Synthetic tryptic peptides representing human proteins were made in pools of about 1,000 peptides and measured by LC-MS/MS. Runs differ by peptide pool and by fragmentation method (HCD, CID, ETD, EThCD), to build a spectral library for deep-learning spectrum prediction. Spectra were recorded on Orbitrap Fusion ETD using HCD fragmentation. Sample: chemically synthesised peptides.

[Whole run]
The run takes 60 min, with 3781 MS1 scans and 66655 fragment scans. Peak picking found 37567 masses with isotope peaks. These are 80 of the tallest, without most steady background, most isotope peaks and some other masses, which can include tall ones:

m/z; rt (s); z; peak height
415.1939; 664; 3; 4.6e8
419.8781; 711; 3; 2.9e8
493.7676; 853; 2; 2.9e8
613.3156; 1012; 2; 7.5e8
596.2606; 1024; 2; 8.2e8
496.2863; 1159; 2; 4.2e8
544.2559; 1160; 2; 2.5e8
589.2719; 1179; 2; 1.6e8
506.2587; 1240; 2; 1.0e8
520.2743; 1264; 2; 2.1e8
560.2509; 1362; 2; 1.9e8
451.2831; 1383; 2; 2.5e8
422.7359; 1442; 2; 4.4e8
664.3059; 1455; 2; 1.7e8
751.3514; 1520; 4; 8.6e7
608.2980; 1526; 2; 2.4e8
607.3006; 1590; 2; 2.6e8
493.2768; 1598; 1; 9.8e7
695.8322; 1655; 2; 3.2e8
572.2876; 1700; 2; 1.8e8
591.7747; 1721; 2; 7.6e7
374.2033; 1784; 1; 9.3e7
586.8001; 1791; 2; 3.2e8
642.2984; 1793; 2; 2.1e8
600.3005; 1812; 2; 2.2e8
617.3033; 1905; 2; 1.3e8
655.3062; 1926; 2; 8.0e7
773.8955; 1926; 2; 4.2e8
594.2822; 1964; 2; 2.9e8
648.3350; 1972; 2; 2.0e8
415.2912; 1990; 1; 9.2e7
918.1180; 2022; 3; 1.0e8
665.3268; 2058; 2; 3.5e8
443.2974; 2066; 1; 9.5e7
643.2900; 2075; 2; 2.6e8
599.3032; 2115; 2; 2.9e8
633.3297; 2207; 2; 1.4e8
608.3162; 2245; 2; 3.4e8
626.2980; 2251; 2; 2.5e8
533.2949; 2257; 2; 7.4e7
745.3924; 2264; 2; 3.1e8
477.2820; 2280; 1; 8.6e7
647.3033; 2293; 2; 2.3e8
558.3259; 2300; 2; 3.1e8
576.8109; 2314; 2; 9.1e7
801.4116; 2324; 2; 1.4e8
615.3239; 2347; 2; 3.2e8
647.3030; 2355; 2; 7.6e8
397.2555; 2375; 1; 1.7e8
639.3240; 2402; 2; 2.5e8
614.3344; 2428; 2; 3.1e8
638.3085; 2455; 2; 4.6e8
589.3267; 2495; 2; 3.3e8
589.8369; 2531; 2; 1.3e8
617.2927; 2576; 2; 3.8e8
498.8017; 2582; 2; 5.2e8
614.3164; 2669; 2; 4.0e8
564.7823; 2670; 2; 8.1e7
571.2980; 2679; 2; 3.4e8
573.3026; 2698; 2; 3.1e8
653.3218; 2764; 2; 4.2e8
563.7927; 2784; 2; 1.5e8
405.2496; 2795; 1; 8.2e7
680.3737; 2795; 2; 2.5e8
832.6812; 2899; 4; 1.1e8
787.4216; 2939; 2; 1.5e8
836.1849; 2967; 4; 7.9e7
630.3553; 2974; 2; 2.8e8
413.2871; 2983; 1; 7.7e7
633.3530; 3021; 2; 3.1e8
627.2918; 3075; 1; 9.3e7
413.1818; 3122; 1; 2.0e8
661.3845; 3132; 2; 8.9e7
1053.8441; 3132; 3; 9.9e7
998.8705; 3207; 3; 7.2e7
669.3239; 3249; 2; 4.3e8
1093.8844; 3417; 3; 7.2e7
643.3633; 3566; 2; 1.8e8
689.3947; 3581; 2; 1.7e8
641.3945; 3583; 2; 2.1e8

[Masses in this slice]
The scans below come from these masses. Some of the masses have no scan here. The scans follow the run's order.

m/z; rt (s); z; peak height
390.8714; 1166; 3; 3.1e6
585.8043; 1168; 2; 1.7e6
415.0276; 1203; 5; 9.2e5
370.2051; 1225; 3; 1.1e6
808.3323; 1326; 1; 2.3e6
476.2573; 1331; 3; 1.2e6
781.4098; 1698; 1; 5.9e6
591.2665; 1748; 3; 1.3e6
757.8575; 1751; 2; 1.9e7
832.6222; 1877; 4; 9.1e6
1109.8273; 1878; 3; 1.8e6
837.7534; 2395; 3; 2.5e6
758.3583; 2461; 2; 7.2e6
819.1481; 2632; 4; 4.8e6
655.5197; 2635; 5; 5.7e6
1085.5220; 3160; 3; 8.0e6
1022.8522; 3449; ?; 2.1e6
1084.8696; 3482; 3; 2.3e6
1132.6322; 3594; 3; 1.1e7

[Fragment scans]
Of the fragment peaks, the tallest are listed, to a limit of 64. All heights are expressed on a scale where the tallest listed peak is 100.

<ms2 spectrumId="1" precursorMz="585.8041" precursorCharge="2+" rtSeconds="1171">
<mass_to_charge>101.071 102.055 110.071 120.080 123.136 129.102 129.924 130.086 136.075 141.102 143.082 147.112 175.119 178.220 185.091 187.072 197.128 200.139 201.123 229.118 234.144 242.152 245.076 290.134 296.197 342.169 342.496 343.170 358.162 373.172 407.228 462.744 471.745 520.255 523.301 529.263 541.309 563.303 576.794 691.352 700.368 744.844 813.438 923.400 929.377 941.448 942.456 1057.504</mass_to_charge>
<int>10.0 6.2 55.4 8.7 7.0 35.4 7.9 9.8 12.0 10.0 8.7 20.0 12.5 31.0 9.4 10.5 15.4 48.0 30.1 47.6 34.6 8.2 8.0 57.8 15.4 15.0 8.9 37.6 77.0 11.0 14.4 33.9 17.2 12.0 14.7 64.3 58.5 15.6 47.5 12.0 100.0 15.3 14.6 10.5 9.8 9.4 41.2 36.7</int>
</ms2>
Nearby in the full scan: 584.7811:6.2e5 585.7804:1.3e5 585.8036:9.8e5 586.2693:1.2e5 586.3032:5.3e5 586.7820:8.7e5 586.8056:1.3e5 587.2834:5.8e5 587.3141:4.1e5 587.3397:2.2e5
Match: LDEIHTEVSK
Certainty: 99%
Ions assigned: imm(E) at 102.055, imm(H) at 110.071, y1-18 at 129.102, y1-17 at 130.086, y1 at 147.112, a2 at 201.123, b2 at 229.118, y2 at 234.144, int DE at 245.076, y6-17^2 at 342.169, b3 at 358.162, y7^2 at 407.228, y8-18^2 at 462.744, y8^2 at 471.745, y9-18^2 at 520.255, y9^2 at 529.263, y5 at 563.303, p-18^2 at 576.794, b6-18 at 691.352, y6 at 700.368, y7 at 813.438, y9 at 1057.504

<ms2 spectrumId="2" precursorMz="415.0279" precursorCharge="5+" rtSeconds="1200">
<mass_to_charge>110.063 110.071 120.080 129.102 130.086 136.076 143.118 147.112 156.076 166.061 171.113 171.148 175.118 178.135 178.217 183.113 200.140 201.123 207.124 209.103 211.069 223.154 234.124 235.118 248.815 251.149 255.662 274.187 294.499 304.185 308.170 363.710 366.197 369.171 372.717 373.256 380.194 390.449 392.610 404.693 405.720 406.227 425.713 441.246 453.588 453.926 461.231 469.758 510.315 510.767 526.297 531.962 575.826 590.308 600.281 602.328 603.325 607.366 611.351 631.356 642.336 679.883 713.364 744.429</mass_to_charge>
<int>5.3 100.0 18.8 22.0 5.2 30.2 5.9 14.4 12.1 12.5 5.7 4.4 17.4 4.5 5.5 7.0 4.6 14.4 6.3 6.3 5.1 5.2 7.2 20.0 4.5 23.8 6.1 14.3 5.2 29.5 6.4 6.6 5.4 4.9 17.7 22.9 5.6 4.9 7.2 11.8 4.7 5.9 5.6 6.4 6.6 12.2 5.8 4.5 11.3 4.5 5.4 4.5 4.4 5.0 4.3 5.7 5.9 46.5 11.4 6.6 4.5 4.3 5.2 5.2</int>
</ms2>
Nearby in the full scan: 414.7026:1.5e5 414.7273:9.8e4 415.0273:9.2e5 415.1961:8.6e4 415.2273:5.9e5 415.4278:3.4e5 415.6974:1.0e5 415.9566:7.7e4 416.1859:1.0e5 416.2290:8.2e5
Match: LHEVYAHAVLGHHPHVVR
Certainty: 99%
Ions assigned: imm(H) at 110.071, imm(Y) at 136.076, int AV-28 at 143.118, int AV at 171.113, y1 at 175.118, int HP-28 at 207.124, int AH at 209.103, a2 at 223.154, int HP at 235.118, y6^3 at 248.815, b2 at 251.149, y4^2 at 255.662, y2 at 274.187, y7^3 at 294.499, y5^2 at 304.185, int HAV at 308.170, y6^2 at 372.717, y3 at 373.256, b3 at 380.194, b7^2 at 425.713, y7^2 at 441.246, y12^3 at 453.588, b8^2 at 461.231, y8^2 at 469.758, y4 at 510.315, b9^2 at 510.767, y9^2 at 526.297, y10^2 at 575.826, y5 at 607.366, y11^2 at 611.351, y12^2 at 679.883, b6 at 713.364, y6 at 744.429

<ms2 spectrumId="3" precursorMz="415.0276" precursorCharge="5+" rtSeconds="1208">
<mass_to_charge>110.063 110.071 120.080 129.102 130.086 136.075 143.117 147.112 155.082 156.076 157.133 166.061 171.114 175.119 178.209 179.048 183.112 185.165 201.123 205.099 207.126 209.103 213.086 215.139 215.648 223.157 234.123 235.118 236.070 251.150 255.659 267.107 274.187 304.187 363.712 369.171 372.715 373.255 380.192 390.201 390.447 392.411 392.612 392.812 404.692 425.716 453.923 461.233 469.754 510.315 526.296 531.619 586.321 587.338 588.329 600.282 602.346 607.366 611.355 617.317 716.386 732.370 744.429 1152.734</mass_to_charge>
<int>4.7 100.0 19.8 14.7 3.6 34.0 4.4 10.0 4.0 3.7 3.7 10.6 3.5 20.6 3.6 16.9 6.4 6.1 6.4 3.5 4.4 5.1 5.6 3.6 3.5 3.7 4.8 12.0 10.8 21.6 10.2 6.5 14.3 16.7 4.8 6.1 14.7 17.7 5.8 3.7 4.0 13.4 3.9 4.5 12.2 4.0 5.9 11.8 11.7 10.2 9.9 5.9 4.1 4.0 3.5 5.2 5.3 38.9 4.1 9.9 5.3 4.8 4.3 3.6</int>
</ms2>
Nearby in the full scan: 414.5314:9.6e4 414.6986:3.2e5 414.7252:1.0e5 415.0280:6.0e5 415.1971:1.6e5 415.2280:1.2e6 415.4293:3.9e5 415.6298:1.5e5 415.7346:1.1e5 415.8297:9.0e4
Same precursor as scan 2 and at about the same time. The peaks in common include scan 2's y4^2, y5, y5^2, y6, y6^2, y8^2, y9^2 and y11^2.
Match: LHEVYAHAVLGHHPHVVR
Certainty: 99%
Ions assigned: imm(H) at 110.071, imm(Y) at 136.075, int AV-28 at 143.117, int AV at 171.114, y1 at 175.119, int HP-28 at 207.126, int AH at 209.103, a2 at 223.157, int HP at 235.118, b2 at 251.150, y4^2 at 255.659, int HE at 267.107, y2 at 274.187, y5^2 at 304.187, y6^2 at 372.715, y3 at 373.255, b3 at 380.192, y17^5 at 392.411, y17^5 13C at 392.612, y17^5 13C2 at 392.812, b7^2 at 425.716, b8^2 at 461.233, y8^2 at 469.754, y4 at 510.315, y9^2 at 526.296, y14^3 at 531.619, y5 at 607.366, y11^2 at 611.355, y6 at 744.429

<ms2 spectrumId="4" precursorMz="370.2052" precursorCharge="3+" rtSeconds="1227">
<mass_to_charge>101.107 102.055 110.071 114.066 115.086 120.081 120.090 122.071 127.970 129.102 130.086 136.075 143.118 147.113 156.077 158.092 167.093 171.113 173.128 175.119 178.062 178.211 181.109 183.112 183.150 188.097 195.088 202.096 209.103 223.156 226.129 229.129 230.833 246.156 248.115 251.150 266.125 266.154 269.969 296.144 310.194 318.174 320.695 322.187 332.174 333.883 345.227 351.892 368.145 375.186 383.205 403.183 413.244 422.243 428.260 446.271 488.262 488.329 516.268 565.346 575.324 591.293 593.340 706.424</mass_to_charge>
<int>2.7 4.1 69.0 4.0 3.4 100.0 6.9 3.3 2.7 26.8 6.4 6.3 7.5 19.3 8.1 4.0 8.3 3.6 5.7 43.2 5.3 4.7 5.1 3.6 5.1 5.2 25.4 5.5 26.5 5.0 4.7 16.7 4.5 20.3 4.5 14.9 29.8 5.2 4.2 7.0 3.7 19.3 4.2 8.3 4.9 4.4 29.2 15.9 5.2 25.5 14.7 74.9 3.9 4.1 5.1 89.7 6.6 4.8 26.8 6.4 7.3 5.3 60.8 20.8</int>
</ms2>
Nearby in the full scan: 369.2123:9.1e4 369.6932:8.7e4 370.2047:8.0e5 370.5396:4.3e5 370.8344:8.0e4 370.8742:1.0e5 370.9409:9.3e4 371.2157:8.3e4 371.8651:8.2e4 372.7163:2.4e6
Match: GHAHLFTVAR
Certainty: 99%
Ions assigned: imm(H) at 110.071, imm(F) at 120.081, int VA-28 at 143.118, y1-17 at 158.092, a2 at 167.093, int VA at 171.113, y1 at 175.119, int HA-28 at 181.109, b2 at 195.088, b4^2 at 202.096, int HA at 209.103, int HL-28 at 223.156, y2-17 at 229.129, y2 at 246.156, b3-18 at 248.115, int HL at 251.150, b3 at 266.125, int AHL at 322.187, b6^2 at 332.174, y3 at 345.227, a4 at 375.186, b4 at 403.183, y7-18^2 at 413.244, y7^2 at 422.243, y4-18 at 428.260, y4 at 446.271, b5 at 516.268, y5-18 at 575.324, y5 at 593.340, y6 at 706.424

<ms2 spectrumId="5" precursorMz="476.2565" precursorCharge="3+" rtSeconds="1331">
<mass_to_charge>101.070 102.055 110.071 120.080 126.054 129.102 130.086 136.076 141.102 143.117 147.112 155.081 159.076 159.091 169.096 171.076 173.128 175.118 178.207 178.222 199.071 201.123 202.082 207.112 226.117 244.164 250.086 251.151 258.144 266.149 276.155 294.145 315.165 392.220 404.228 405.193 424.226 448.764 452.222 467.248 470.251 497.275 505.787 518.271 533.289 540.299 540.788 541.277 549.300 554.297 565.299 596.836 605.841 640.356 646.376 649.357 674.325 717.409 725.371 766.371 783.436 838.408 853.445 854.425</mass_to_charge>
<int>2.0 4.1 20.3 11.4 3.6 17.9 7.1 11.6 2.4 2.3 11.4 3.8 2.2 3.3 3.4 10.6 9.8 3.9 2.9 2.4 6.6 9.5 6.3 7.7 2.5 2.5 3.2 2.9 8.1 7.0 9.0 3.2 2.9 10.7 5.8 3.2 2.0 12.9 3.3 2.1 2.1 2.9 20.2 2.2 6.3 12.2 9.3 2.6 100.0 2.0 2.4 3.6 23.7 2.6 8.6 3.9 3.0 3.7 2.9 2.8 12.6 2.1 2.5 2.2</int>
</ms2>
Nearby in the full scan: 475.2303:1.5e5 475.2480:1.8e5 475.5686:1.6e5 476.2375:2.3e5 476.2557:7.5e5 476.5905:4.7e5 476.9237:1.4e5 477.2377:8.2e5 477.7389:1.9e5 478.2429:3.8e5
Match: ESLSNLHLKEEK
Certainty: 99%
Ions assigned: a1 at 102.055, imm(H) at 110.071, y1-18 at 129.102, y1-17 at 130.086, y1 at 147.112, int SL-28 at 173.128, b2-18 at 199.071, int SL at 201.123, int SN at 202.082, int LH at 251.151, y2-18 at 258.144, y2 at 276.155, int LSN at 315.165, y6^2 at 392.220, y10^3 at 404.228, y3 at 405.193, y7^2 at 448.764, int SNLH at 452.222, p-18^3 at 470.251, y8-17^2 at 497.275, y8^2 at 505.787, y4 at 533.289, y9-18^2 at 540.299, y9-17^2 at 540.788, y9^2 at 549.300, y10-18^2 at 596.836, y10^2 at 605.841, y11-18^2 at 640.356, y5 at 646.376, y11^2 at 649.357, y6 at 783.436

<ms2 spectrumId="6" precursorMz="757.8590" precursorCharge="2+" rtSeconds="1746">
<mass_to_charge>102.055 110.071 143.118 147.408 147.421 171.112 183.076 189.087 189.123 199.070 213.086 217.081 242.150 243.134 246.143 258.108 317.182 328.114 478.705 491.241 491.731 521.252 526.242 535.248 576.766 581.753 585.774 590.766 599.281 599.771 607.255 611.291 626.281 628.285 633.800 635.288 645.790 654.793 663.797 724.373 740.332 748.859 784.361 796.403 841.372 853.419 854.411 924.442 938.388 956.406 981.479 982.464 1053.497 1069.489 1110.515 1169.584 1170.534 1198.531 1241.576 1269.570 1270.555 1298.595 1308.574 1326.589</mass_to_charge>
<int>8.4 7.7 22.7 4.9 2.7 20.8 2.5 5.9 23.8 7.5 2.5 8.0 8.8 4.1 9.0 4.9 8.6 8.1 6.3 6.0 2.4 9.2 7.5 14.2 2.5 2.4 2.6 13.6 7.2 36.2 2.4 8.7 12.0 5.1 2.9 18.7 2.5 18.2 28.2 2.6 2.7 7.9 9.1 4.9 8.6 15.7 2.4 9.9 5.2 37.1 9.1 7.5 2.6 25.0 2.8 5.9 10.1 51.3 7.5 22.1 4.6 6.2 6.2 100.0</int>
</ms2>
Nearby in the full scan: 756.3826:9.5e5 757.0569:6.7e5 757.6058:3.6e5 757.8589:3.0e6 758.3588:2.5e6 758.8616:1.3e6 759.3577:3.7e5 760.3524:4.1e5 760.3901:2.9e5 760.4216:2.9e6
Match: DTEGPRQGDLEAGLG
Certainty: 99%
Ions assigned: imm(E) at 102.055, y2-18 at 171.112, a2 at 189.087, y2 at 189.123, b2-18 at 199.070, b2 at 217.081, int AGL at 242.150, int LE at 243.134, y3 at 246.143, int EAG at 258.108, y4 at 317.182, b3-18 at 328.114, b9^2 at 478.705, b10-18^2 at 526.242, b10^2 at 535.248, b11-18^2 at 590.766, b11^2 at 599.771, b12-18^2 at 626.281, b12^2 at 635.288, b13-18^2 at 654.793, b13^2 at 663.797, b7 at 784.361, b8 at 841.372, b9-18 at 938.388, b9 at 956.406, b10 at 1069.489, y12 at 1169.584, a11 at 1170.534, b11 at 1198.531, a12 at 1241.576, b12 at 1269.570, b12 13C at 1270.555, a13 at 1298.595, b13-18 at 1308.574, b13 at 1326.589

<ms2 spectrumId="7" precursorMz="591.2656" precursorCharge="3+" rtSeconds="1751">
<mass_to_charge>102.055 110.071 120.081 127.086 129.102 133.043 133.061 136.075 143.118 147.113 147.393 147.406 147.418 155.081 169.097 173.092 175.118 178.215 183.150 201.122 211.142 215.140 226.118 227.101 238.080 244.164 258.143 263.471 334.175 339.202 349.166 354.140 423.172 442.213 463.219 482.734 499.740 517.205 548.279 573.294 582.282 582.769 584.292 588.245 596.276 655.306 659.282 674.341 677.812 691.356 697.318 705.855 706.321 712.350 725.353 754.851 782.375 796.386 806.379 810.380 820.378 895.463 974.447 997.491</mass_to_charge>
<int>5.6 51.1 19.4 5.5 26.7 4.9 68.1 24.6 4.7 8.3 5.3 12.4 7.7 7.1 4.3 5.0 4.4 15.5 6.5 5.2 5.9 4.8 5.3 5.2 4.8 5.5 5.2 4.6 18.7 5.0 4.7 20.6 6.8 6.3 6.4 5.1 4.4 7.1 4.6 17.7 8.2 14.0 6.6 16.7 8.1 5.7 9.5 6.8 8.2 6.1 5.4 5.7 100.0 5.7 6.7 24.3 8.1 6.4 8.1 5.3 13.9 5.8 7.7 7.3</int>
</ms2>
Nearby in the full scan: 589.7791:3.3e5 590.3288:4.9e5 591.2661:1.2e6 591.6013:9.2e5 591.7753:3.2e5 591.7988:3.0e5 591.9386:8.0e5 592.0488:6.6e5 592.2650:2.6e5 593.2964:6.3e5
Match: SEHYAAPQLHGYGPMN
Certainty: 99%
Ions assigned: imm(E) at 102.055, imm(H) at 110.071, int GP-28 at 127.086, y1 at 133.061, imm(Y) at 136.075, int GP at 155.081, int AP at 169.097, int PQ at 226.118, int PQL at 339.202, b3 at 354.140, b4 at 517.205, b5 at 588.245, b11^2 at 596.276, b6 at 659.282, b12^2 at 677.812, b13-18^2 at 697.318, b13^2 at 706.321, b14^2 at 754.851, b15^2 at 820.378, b9 at 997.491

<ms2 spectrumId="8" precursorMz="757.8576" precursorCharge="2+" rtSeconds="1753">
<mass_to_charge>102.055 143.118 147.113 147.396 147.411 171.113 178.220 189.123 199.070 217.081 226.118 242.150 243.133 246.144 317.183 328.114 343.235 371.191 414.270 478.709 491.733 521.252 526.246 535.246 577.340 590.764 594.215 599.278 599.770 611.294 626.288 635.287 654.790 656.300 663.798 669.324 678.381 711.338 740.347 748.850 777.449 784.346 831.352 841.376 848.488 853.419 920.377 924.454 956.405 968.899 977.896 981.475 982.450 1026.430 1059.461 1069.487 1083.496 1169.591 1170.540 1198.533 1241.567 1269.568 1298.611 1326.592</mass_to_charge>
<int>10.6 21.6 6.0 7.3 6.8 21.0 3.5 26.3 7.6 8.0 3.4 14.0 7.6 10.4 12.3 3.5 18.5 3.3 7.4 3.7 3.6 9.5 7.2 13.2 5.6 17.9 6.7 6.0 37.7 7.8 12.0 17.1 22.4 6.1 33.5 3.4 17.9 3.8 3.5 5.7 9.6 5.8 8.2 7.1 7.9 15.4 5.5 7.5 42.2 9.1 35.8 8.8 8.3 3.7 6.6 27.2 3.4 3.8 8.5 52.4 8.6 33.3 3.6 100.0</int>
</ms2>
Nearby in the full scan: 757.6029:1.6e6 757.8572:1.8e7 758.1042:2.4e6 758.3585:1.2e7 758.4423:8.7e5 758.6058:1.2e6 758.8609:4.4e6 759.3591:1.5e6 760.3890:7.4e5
The same precursor as scan 6 and at about the same time. Shared peaks include that scan's b12, b12^2, b13, b13^2, y2, y3, y4 and y12.
Match: DTEGPRQGDLEAGLG
Certainty: 99%
Ions assigned: imm(E) at 102.055, y2-18 at 171.113, y2 at 189.123, b2-18 at 199.070, b2 at 217.081, int AGL at 242.150, int LE at 243.133, y3 at 246.144, y4 at 317.183, b3-18 at 328.114, int LEAG at 371.191, b9^2 at 478.709, b10-18^2 at 526.246, b10^2 at 535.246, b11-18^2 at 590.764, b11^2 at 599.770, b12-18^2 at 626.288, b12^2 at 635.287, b13-18^2 at 654.790, b6 at 656.300, b13^2 at 663.798, b14-18^2 at 711.338, p-18^2 at 748.850, b8 at 841.376, b9 at 956.405, b10 at 1069.487, y12 at 1169.591, a11 at 1170.540, b11 at 1198.533, a12 at 1241.567, b12 at 1269.568, a13 at 1298.611, b13 at 1326.592

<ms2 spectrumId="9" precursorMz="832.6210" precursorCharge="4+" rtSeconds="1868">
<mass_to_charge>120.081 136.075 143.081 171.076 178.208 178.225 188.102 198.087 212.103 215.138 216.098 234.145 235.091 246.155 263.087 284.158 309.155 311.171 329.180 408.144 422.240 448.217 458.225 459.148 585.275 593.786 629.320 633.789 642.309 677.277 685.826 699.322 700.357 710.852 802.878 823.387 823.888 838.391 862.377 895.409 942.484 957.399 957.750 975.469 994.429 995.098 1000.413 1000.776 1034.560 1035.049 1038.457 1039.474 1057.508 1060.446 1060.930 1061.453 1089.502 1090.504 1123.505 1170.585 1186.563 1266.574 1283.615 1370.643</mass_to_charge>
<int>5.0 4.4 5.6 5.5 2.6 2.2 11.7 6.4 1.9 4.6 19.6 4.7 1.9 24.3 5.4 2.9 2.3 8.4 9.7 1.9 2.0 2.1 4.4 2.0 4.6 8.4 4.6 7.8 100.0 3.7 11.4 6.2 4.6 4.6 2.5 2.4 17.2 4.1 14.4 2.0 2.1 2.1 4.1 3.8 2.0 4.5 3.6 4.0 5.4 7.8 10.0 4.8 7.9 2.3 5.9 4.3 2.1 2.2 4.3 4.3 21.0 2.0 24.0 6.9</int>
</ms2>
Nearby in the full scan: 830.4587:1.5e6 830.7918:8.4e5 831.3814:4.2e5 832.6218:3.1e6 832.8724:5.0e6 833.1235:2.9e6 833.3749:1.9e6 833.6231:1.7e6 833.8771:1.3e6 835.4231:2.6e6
Match: NTLENC(cam)VNHPC(cam)QANASFSPPNIYNHSDAR
Certainty: 99%
Ions assigned: imm(F) at 120.081, imm(Y) at 136.075, a2 at 188.102, b2-18 at 198.087, int PN at 212.103, int TL at 215.138, b2 at 216.098, y2 at 246.155, int PPN at 309.155, b3-18 at 311.171, b3 at 329.180, int PPNI at 422.240, y4 at 448.217, b4 at 458.225, y5 at 585.275, y10^2 at 593.786, y11-17^2 at 633.789, y11^2 at 642.309, y12^2 at 685.826, y6 at 699.322, y14^2 at 802.878, y15^2 at 838.391, y7 at 862.377, y16^2 at 895.409, y25^3 at 957.399, y8 at 975.469, y26^3 at 1000.413, y9 at 1089.502, y9 13C at 1090.504, y20^2 at 1123.505, y10 at 1186.563, y11-17 at 1266.574, y11 at 1283.615, y12 at 1370.643

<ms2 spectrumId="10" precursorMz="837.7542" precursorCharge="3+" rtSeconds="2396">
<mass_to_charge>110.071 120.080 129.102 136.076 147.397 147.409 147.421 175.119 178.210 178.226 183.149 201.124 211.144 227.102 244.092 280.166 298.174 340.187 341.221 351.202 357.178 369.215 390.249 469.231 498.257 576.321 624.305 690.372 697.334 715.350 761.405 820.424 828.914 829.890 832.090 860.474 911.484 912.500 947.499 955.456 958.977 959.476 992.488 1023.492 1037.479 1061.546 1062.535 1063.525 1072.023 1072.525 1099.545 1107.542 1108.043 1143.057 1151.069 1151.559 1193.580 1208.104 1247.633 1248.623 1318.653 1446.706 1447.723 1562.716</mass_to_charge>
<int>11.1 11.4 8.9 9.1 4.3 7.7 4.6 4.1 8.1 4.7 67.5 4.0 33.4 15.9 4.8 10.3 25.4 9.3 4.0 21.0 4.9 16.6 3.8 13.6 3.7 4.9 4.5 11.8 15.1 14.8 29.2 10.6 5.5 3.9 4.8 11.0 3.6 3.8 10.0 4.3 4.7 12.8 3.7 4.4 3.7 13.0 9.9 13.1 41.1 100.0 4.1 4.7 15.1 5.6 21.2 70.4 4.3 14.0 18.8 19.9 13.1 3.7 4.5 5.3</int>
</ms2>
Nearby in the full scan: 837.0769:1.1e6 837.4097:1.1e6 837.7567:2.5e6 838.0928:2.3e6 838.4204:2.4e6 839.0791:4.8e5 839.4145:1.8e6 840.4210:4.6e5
Match: PLSAPELELDQAGENSVANWRSK
Certainty: 99%
Ions assigned: y1-18 at 129.102, a2 at 183.149, int LS at 201.124, b2 at 211.144, int PE at 227.102, int DQ at 244.092, b3-18 at 280.166, b3 at 298.174, int PEL at 340.187, a4 at 341.221, b4-18 at 351.202, int LDQ at 357.178, b4 at 369.215, y3 at 390.249, int PELE at 469.231, y4 at 576.321, y11^2 at 624.305, y5 at 690.372, int PELELD at 697.334, y13-17^2 at 715.350, y6 at 761.405, y15-18^2 at 828.914, p-17^3 at 832.090, y7 at 860.474, y8 at 947.499, y17^2 at 958.977, y18^2 at 1023.492, y9 at 1061.546, y9 13C at 1062.535, y19-17^2 at 1063.525, y19^2 at 1072.023, y19^2 13C at 1072.525, y20^2 at 1107.542, y21^2 at 1151.069, b11 at 1193.580, y11 at 1247.633, y11 13C at 1248.623, y12 at 1318.653, y13 at 1446.706, y13 13C at 1447.723

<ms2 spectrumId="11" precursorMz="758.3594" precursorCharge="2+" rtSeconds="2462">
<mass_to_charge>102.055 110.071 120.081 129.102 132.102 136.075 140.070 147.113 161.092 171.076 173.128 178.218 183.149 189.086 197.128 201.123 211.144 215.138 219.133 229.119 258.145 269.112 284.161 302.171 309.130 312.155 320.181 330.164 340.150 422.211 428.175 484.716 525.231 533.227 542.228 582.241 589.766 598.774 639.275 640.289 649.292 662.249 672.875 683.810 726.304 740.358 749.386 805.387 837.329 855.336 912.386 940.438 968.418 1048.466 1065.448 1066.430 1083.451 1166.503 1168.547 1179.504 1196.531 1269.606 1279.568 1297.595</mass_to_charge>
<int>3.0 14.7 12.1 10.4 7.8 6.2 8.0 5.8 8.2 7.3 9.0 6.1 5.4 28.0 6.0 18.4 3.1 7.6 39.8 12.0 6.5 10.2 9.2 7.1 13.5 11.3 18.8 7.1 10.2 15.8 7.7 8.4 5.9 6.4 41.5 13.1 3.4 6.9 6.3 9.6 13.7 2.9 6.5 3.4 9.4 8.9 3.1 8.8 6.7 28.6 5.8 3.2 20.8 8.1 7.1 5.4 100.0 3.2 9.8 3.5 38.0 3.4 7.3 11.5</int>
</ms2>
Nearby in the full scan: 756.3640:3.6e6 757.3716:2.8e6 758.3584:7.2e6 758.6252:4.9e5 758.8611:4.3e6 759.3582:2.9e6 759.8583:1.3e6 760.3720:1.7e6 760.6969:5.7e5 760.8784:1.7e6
Match: GNHLC(cam)GSELDITSL
Certainty: 99%
Ions assigned: imm(E) at 102.055, imm(H) at 110.071, y1 at 132.102, int TS-28 at 161.092, int TS-18 at 171.076, int TS at 189.086, int IT-18 at 197.128, y2-18 at 201.123, int IT at 215.138, y2 at 219.133, int LD at 229.119, y3-18 at 302.171, b3 at 309.130, int SEL-18 at 312.155, y3 at 320.181, int SEL at 330.164, b4 at 422.211, b8^2 at 428.175, b9^2 at 484.716, b10-18^2 at 533.227, b10^2 at 542.228, b5 at 582.241, b11-18^2 at 589.766, b11^2 at 598.774, b6 at 639.275, b12-18^2 at 640.289, b12^2 at 649.292, b13-18^2 at 683.810, b7 at 726.304, b8-18 at 837.329, b8 at 855.336, a9 at 940.438, b9 at 968.418, b10-18 at 1065.448, b10-17 at 1066.430, b10 at 1083.451, a11 at 1168.547, b11-17 at 1179.504, b11 at 1196.531, b12-18 at 1279.568, b12 at 1297.595

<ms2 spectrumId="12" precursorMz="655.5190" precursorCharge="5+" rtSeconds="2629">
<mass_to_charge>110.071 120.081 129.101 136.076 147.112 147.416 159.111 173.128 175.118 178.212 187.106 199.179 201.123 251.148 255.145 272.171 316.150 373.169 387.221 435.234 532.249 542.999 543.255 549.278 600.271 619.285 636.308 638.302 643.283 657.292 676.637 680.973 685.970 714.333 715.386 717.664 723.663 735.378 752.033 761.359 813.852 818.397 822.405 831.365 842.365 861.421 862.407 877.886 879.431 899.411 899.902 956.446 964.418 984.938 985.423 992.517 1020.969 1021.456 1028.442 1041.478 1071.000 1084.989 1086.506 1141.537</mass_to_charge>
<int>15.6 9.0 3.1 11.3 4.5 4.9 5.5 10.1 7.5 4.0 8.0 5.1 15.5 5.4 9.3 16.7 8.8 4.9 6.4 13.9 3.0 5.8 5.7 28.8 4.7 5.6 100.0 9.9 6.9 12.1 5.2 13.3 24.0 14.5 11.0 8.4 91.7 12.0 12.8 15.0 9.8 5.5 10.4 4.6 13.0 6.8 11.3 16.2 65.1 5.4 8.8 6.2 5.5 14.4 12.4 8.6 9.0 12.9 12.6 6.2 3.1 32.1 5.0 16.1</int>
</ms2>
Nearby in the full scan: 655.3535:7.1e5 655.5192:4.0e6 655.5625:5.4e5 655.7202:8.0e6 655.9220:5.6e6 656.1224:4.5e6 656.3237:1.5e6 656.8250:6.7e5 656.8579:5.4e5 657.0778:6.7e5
Match: ISDVAGPHGDHSC(cam)SLQHLEQIIGSVSNYPR
Certainty: 99%
Ions assigned: imm(H) at 110.071, imm(Y) at 136.076, int SV-28 at 159.111, a2 at 173.128, y1 at 175.118, int SV at 187.106, b2 at 201.123, int HL at 251.148, y2-17 at 255.145, y2 at 272.171, b3 at 316.150, int SDVA at 373.169, y3 at 435.234, y4-17 at 532.249, y4 at 549.278, b17^3 at 600.271, y5-17 at 619.285, y5 at 636.308, b19^3 at 680.973, b20^3 at 723.663, y6 at 735.378, b21^3 at 761.359, y7 at 822.405, b16^2 at 831.365, y8-18 at 861.421, y8-17 at 862.407, y8 at 879.431, b17^2 at 899.902, b18^2 at 956.446, y9 at 992.517, b19^2 at 1020.969, b19^2 13C at 1021.456, b20^2 at 1084.989, b11 at 1086.506, b21^2 at 1141.537

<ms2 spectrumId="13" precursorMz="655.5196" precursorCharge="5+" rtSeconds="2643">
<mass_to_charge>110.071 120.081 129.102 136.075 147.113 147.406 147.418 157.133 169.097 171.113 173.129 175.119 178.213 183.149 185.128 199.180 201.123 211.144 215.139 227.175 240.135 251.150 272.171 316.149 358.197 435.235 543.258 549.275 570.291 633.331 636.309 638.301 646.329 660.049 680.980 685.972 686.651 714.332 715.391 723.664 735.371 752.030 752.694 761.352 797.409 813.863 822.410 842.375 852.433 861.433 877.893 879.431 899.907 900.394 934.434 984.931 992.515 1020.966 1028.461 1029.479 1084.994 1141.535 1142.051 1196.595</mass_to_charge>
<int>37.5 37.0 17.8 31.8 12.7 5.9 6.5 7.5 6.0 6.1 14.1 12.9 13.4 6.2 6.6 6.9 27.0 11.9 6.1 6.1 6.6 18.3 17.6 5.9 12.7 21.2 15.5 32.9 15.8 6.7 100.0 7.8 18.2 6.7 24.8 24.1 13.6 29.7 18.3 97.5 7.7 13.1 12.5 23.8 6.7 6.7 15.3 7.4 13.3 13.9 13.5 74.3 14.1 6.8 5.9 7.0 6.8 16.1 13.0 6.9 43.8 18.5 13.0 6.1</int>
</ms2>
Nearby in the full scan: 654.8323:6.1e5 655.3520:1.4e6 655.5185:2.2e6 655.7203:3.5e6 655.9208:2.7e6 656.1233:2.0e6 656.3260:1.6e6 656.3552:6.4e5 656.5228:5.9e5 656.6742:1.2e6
The same precursor as scan 12 and at about the same time. Shared peaks include that scan's y2, y3, y4, y5, y6, y7, y8 and y9.
Match: ISDVAGPHGDHSC(cam)SLQHLEQIIGSVSNYPR
Certainty: 99%
Ions assigned: imm(H) at 110.071, imm(Y) at 136.075, int VA at 171.113, a2 at 173.129, y1 at 175.119, int II-28 at 199.180, b2 at 201.123, int II at 227.175, int HL at 251.150, y2 at 272.171, b3 at 316.149, y3 at 435.235, y4 at 549.275, y5 at 636.309, b19^3 at 680.980, b20^3 at 723.664, y6 at 735.371, b21^3 at 761.352, y7 at 822.410, y8 at 879.431, b17^2 at 899.907, b17^2 13C at 900.394, y9 at 992.515, b19^2 at 1020.966, b20^2 at 1084.994, b21^2 at 1141.535, b21^2 13C at 1142.051

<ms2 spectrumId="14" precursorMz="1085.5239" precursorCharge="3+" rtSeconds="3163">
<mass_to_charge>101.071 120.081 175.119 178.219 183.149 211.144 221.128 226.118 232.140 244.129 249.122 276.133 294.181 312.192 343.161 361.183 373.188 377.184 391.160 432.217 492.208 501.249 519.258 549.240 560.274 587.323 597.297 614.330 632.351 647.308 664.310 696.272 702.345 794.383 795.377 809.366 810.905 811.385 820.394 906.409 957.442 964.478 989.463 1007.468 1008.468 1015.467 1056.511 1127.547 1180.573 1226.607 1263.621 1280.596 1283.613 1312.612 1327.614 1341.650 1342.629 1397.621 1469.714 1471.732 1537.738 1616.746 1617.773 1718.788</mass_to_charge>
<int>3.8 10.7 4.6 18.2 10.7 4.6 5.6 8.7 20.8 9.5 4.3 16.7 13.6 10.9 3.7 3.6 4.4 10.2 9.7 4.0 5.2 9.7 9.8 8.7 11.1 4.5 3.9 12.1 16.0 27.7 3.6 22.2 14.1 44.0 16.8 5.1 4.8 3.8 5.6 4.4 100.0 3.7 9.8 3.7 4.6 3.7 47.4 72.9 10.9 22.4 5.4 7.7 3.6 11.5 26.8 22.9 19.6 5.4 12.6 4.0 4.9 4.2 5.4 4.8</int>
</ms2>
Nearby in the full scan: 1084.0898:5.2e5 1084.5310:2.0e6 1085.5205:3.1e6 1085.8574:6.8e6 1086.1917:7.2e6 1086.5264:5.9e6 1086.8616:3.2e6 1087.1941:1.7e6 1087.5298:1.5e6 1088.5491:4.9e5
Match: AATFQLPGHQEM(ox)PLTFQDVAVYFSQAEGR
Certainty: 99%
Ions assigned: imm(Q) at 101.071, imm(F) at 120.081, y1 at 175.119, int LP-28 at 183.149, int LP at 211.144, int TF-28 at 221.128, b3-18 at 226.118, y2 at 232.140, b3 at 244.129, int TF at 249.122, int FQ at 276.133, int PLT-18 at 294.181, int PLT at 312.192, int QDV at 343.161, y3 at 361.183, b4-18 at 373.188, int TFQ at 377.184, int FQD at 391.160, y4 at 432.217, int TFQD at 492.208, b5-18 at 501.249, b5 at 519.258, int PGHQE at 549.240, y5 at 560.274, int PLTFQ at 587.323, b6-18 at 614.330, b6 at 632.351, y6 at 647.308, b12^2 at 664.310, int PGHQEM(ox) at 696.272, int PLTFQD at 702.345, y7 at 794.383, y7 13C at 795.377, b15-18^2 at 810.905, b15-17^2 at 811.385, y8 at 957.442, y17^2 at 964.478, y9 at 1056.511, y10 at 1127.547, b11 at 1180.573, y11 at 1226.607, b12-64 at 1263.621, b12 at 1327.614, y12 at 1341.650, y13 at 1469.714, b14 at 1537.738, y14 at 1616.746, y14 13C at 1617.773

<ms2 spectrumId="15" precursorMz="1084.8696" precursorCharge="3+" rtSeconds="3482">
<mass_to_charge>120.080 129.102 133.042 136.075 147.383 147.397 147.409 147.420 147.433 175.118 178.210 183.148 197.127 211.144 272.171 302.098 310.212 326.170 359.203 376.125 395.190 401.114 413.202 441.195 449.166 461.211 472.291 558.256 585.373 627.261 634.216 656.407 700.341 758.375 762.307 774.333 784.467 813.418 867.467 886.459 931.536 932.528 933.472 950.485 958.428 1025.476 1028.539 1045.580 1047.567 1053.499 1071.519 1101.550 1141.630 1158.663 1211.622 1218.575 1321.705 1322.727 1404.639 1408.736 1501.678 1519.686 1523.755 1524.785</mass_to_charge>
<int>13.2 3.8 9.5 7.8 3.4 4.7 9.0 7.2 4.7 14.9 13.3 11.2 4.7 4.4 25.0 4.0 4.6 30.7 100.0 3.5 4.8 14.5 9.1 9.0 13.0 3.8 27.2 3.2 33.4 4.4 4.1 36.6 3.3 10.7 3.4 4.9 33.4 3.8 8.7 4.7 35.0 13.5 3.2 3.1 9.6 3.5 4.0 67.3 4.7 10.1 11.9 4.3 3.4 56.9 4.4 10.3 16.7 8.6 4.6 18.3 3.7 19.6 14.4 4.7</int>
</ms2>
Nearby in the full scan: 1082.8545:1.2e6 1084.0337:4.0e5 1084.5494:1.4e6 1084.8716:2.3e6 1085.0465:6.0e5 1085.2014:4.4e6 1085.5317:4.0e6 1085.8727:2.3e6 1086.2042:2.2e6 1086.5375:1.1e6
Match: EEC(cam)SQKPVLFGEDPLDSYLNFQALISPR
Certainty: 99%
Ions assigned: imm(F) at 120.080, imm(C(cam)) at 133.042, imm(Y) at 136.075, y1 at 175.118, int PL-28 at 183.148, int PV at 197.127, int PL at 211.144, y2 at 272.171, int GED at 302.098, int PVL at 310.212, int DPL at 326.170, y3 at 359.203, int C(cam)SQ at 376.125, b3-18 at 401.114, int PLDS at 413.202, int DPLD at 441.195, int FGED at 449.166, int NFQA at 461.211, y4 at 472.291, y5 at 585.373, b5 at 634.216, y6 at 656.407, b6 at 762.307, y7 at 784.467, y15^2 at 867.467, y8 at 931.536, y8 13C at 932.528, b8 at 958.428, y9-17 at 1028.539, y9 at 1045.580, b9-18 at 1053.499, b9 at 1071.519, y10-17 at 1141.630, y10 at 1158.663, b10 at 1218.575, y11 at 1321.705, y11 13C at 1322.727, b12 at 1404.639, y12 at 1408.736, b13-18 at 1501.678, b13 at 1519.686, y13 at 1523.755

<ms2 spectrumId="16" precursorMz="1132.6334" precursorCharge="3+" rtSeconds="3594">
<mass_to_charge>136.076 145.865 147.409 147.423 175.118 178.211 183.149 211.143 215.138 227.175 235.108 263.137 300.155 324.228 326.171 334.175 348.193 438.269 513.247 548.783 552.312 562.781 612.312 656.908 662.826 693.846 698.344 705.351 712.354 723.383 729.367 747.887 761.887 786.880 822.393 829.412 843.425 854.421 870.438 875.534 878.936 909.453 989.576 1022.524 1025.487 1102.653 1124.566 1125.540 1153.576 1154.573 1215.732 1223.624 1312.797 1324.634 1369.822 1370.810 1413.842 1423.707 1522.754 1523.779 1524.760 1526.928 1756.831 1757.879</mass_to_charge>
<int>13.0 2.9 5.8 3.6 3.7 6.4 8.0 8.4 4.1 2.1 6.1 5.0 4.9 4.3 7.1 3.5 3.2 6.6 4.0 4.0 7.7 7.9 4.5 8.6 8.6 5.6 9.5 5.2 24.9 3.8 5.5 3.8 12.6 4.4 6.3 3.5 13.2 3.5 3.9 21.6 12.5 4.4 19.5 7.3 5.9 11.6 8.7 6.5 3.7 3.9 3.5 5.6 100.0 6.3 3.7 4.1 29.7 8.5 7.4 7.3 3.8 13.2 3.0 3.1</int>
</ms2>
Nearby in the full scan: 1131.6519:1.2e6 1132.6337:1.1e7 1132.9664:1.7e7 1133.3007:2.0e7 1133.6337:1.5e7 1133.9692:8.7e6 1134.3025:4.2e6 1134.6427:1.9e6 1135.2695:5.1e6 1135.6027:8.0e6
Match: ADLPLDFHIMGNVVYAILTPILNPLIYTLR
Certainty: 99%
Ions assigned: imm(Y) at 136.076, y1 at 175.118, int LP-28 at 183.149, int LP at 211.143, int LT at 215.138, int IL at 227.175, int YA at 235.108, int VY at 263.137, b3 at 300.155, int LPL at 324.228, int DLP at 326.171, int VYA at 334.175, int YAI at 348.193, y7^2 at 438.269, int LDFH at 513.247, y4 at 552.312, y11^2 at 656.908, b12^2 at 662.826, b13^2 at 712.354, int PLDFHI at 723.383, b14^2 at 761.887, b15^2 at 843.425, b16-17^2 at 870.438, y7 at 875.534, b16^2 at 878.936, b8 at 909.453, y8 at 989.576, b9 at 1022.524, y9 at 1102.653, b10 at 1153.576, b10 13C at 1154.573, y10 at 1215.732, y11 at 1312.797, b12 at 1324.634, y12 at 1413.842, b13 at 1423.707, b14 at 1522.754, b14 13C at 1523.779, b14 13C2 at 1524.760, y13 at 1526.928

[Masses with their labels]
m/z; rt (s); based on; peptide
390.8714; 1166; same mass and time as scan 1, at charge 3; LDEIHTEVSK
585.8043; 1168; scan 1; LDEIHTEVSK
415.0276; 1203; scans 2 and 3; LHEVYAHAVLGHHPHVVR
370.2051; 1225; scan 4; GHAHLFTVAR
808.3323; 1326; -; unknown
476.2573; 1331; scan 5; ESLSNLHLKEEK
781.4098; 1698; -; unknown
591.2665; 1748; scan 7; SEHYAAPQLHGYGPMN
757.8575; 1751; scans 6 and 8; DTEGPRQGDLEAGLG
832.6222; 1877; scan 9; NTLENC(cam)VNHPC(cam)QANASFSPPNIYNHSDAR
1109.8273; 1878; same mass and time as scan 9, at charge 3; NTLENC(cam)VNHPC(cam)QANASFSPPNIYNHSDAR
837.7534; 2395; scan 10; PLSAPELELDQAGENSVANWRSK
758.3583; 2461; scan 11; GNHLC(cam)GSELDITSL
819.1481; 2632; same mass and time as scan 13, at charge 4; ISDVAGPHGDHSC(cam)SLQHLEQIIGSVSNYPR
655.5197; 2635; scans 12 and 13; ISDVAGPHGDHSC(cam)SLQHLEQIIGSVSNYPR
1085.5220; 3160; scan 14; AATFQLPGHQEM(ox)PLTFQDVAVYFSQAEGR
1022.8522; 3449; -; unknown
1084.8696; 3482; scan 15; EEC(cam)SQKPVLFGEDPLDSYLNFQALISPR
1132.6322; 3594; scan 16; ADLPLDFHIMGNVVYAILTPILNPLIYTLR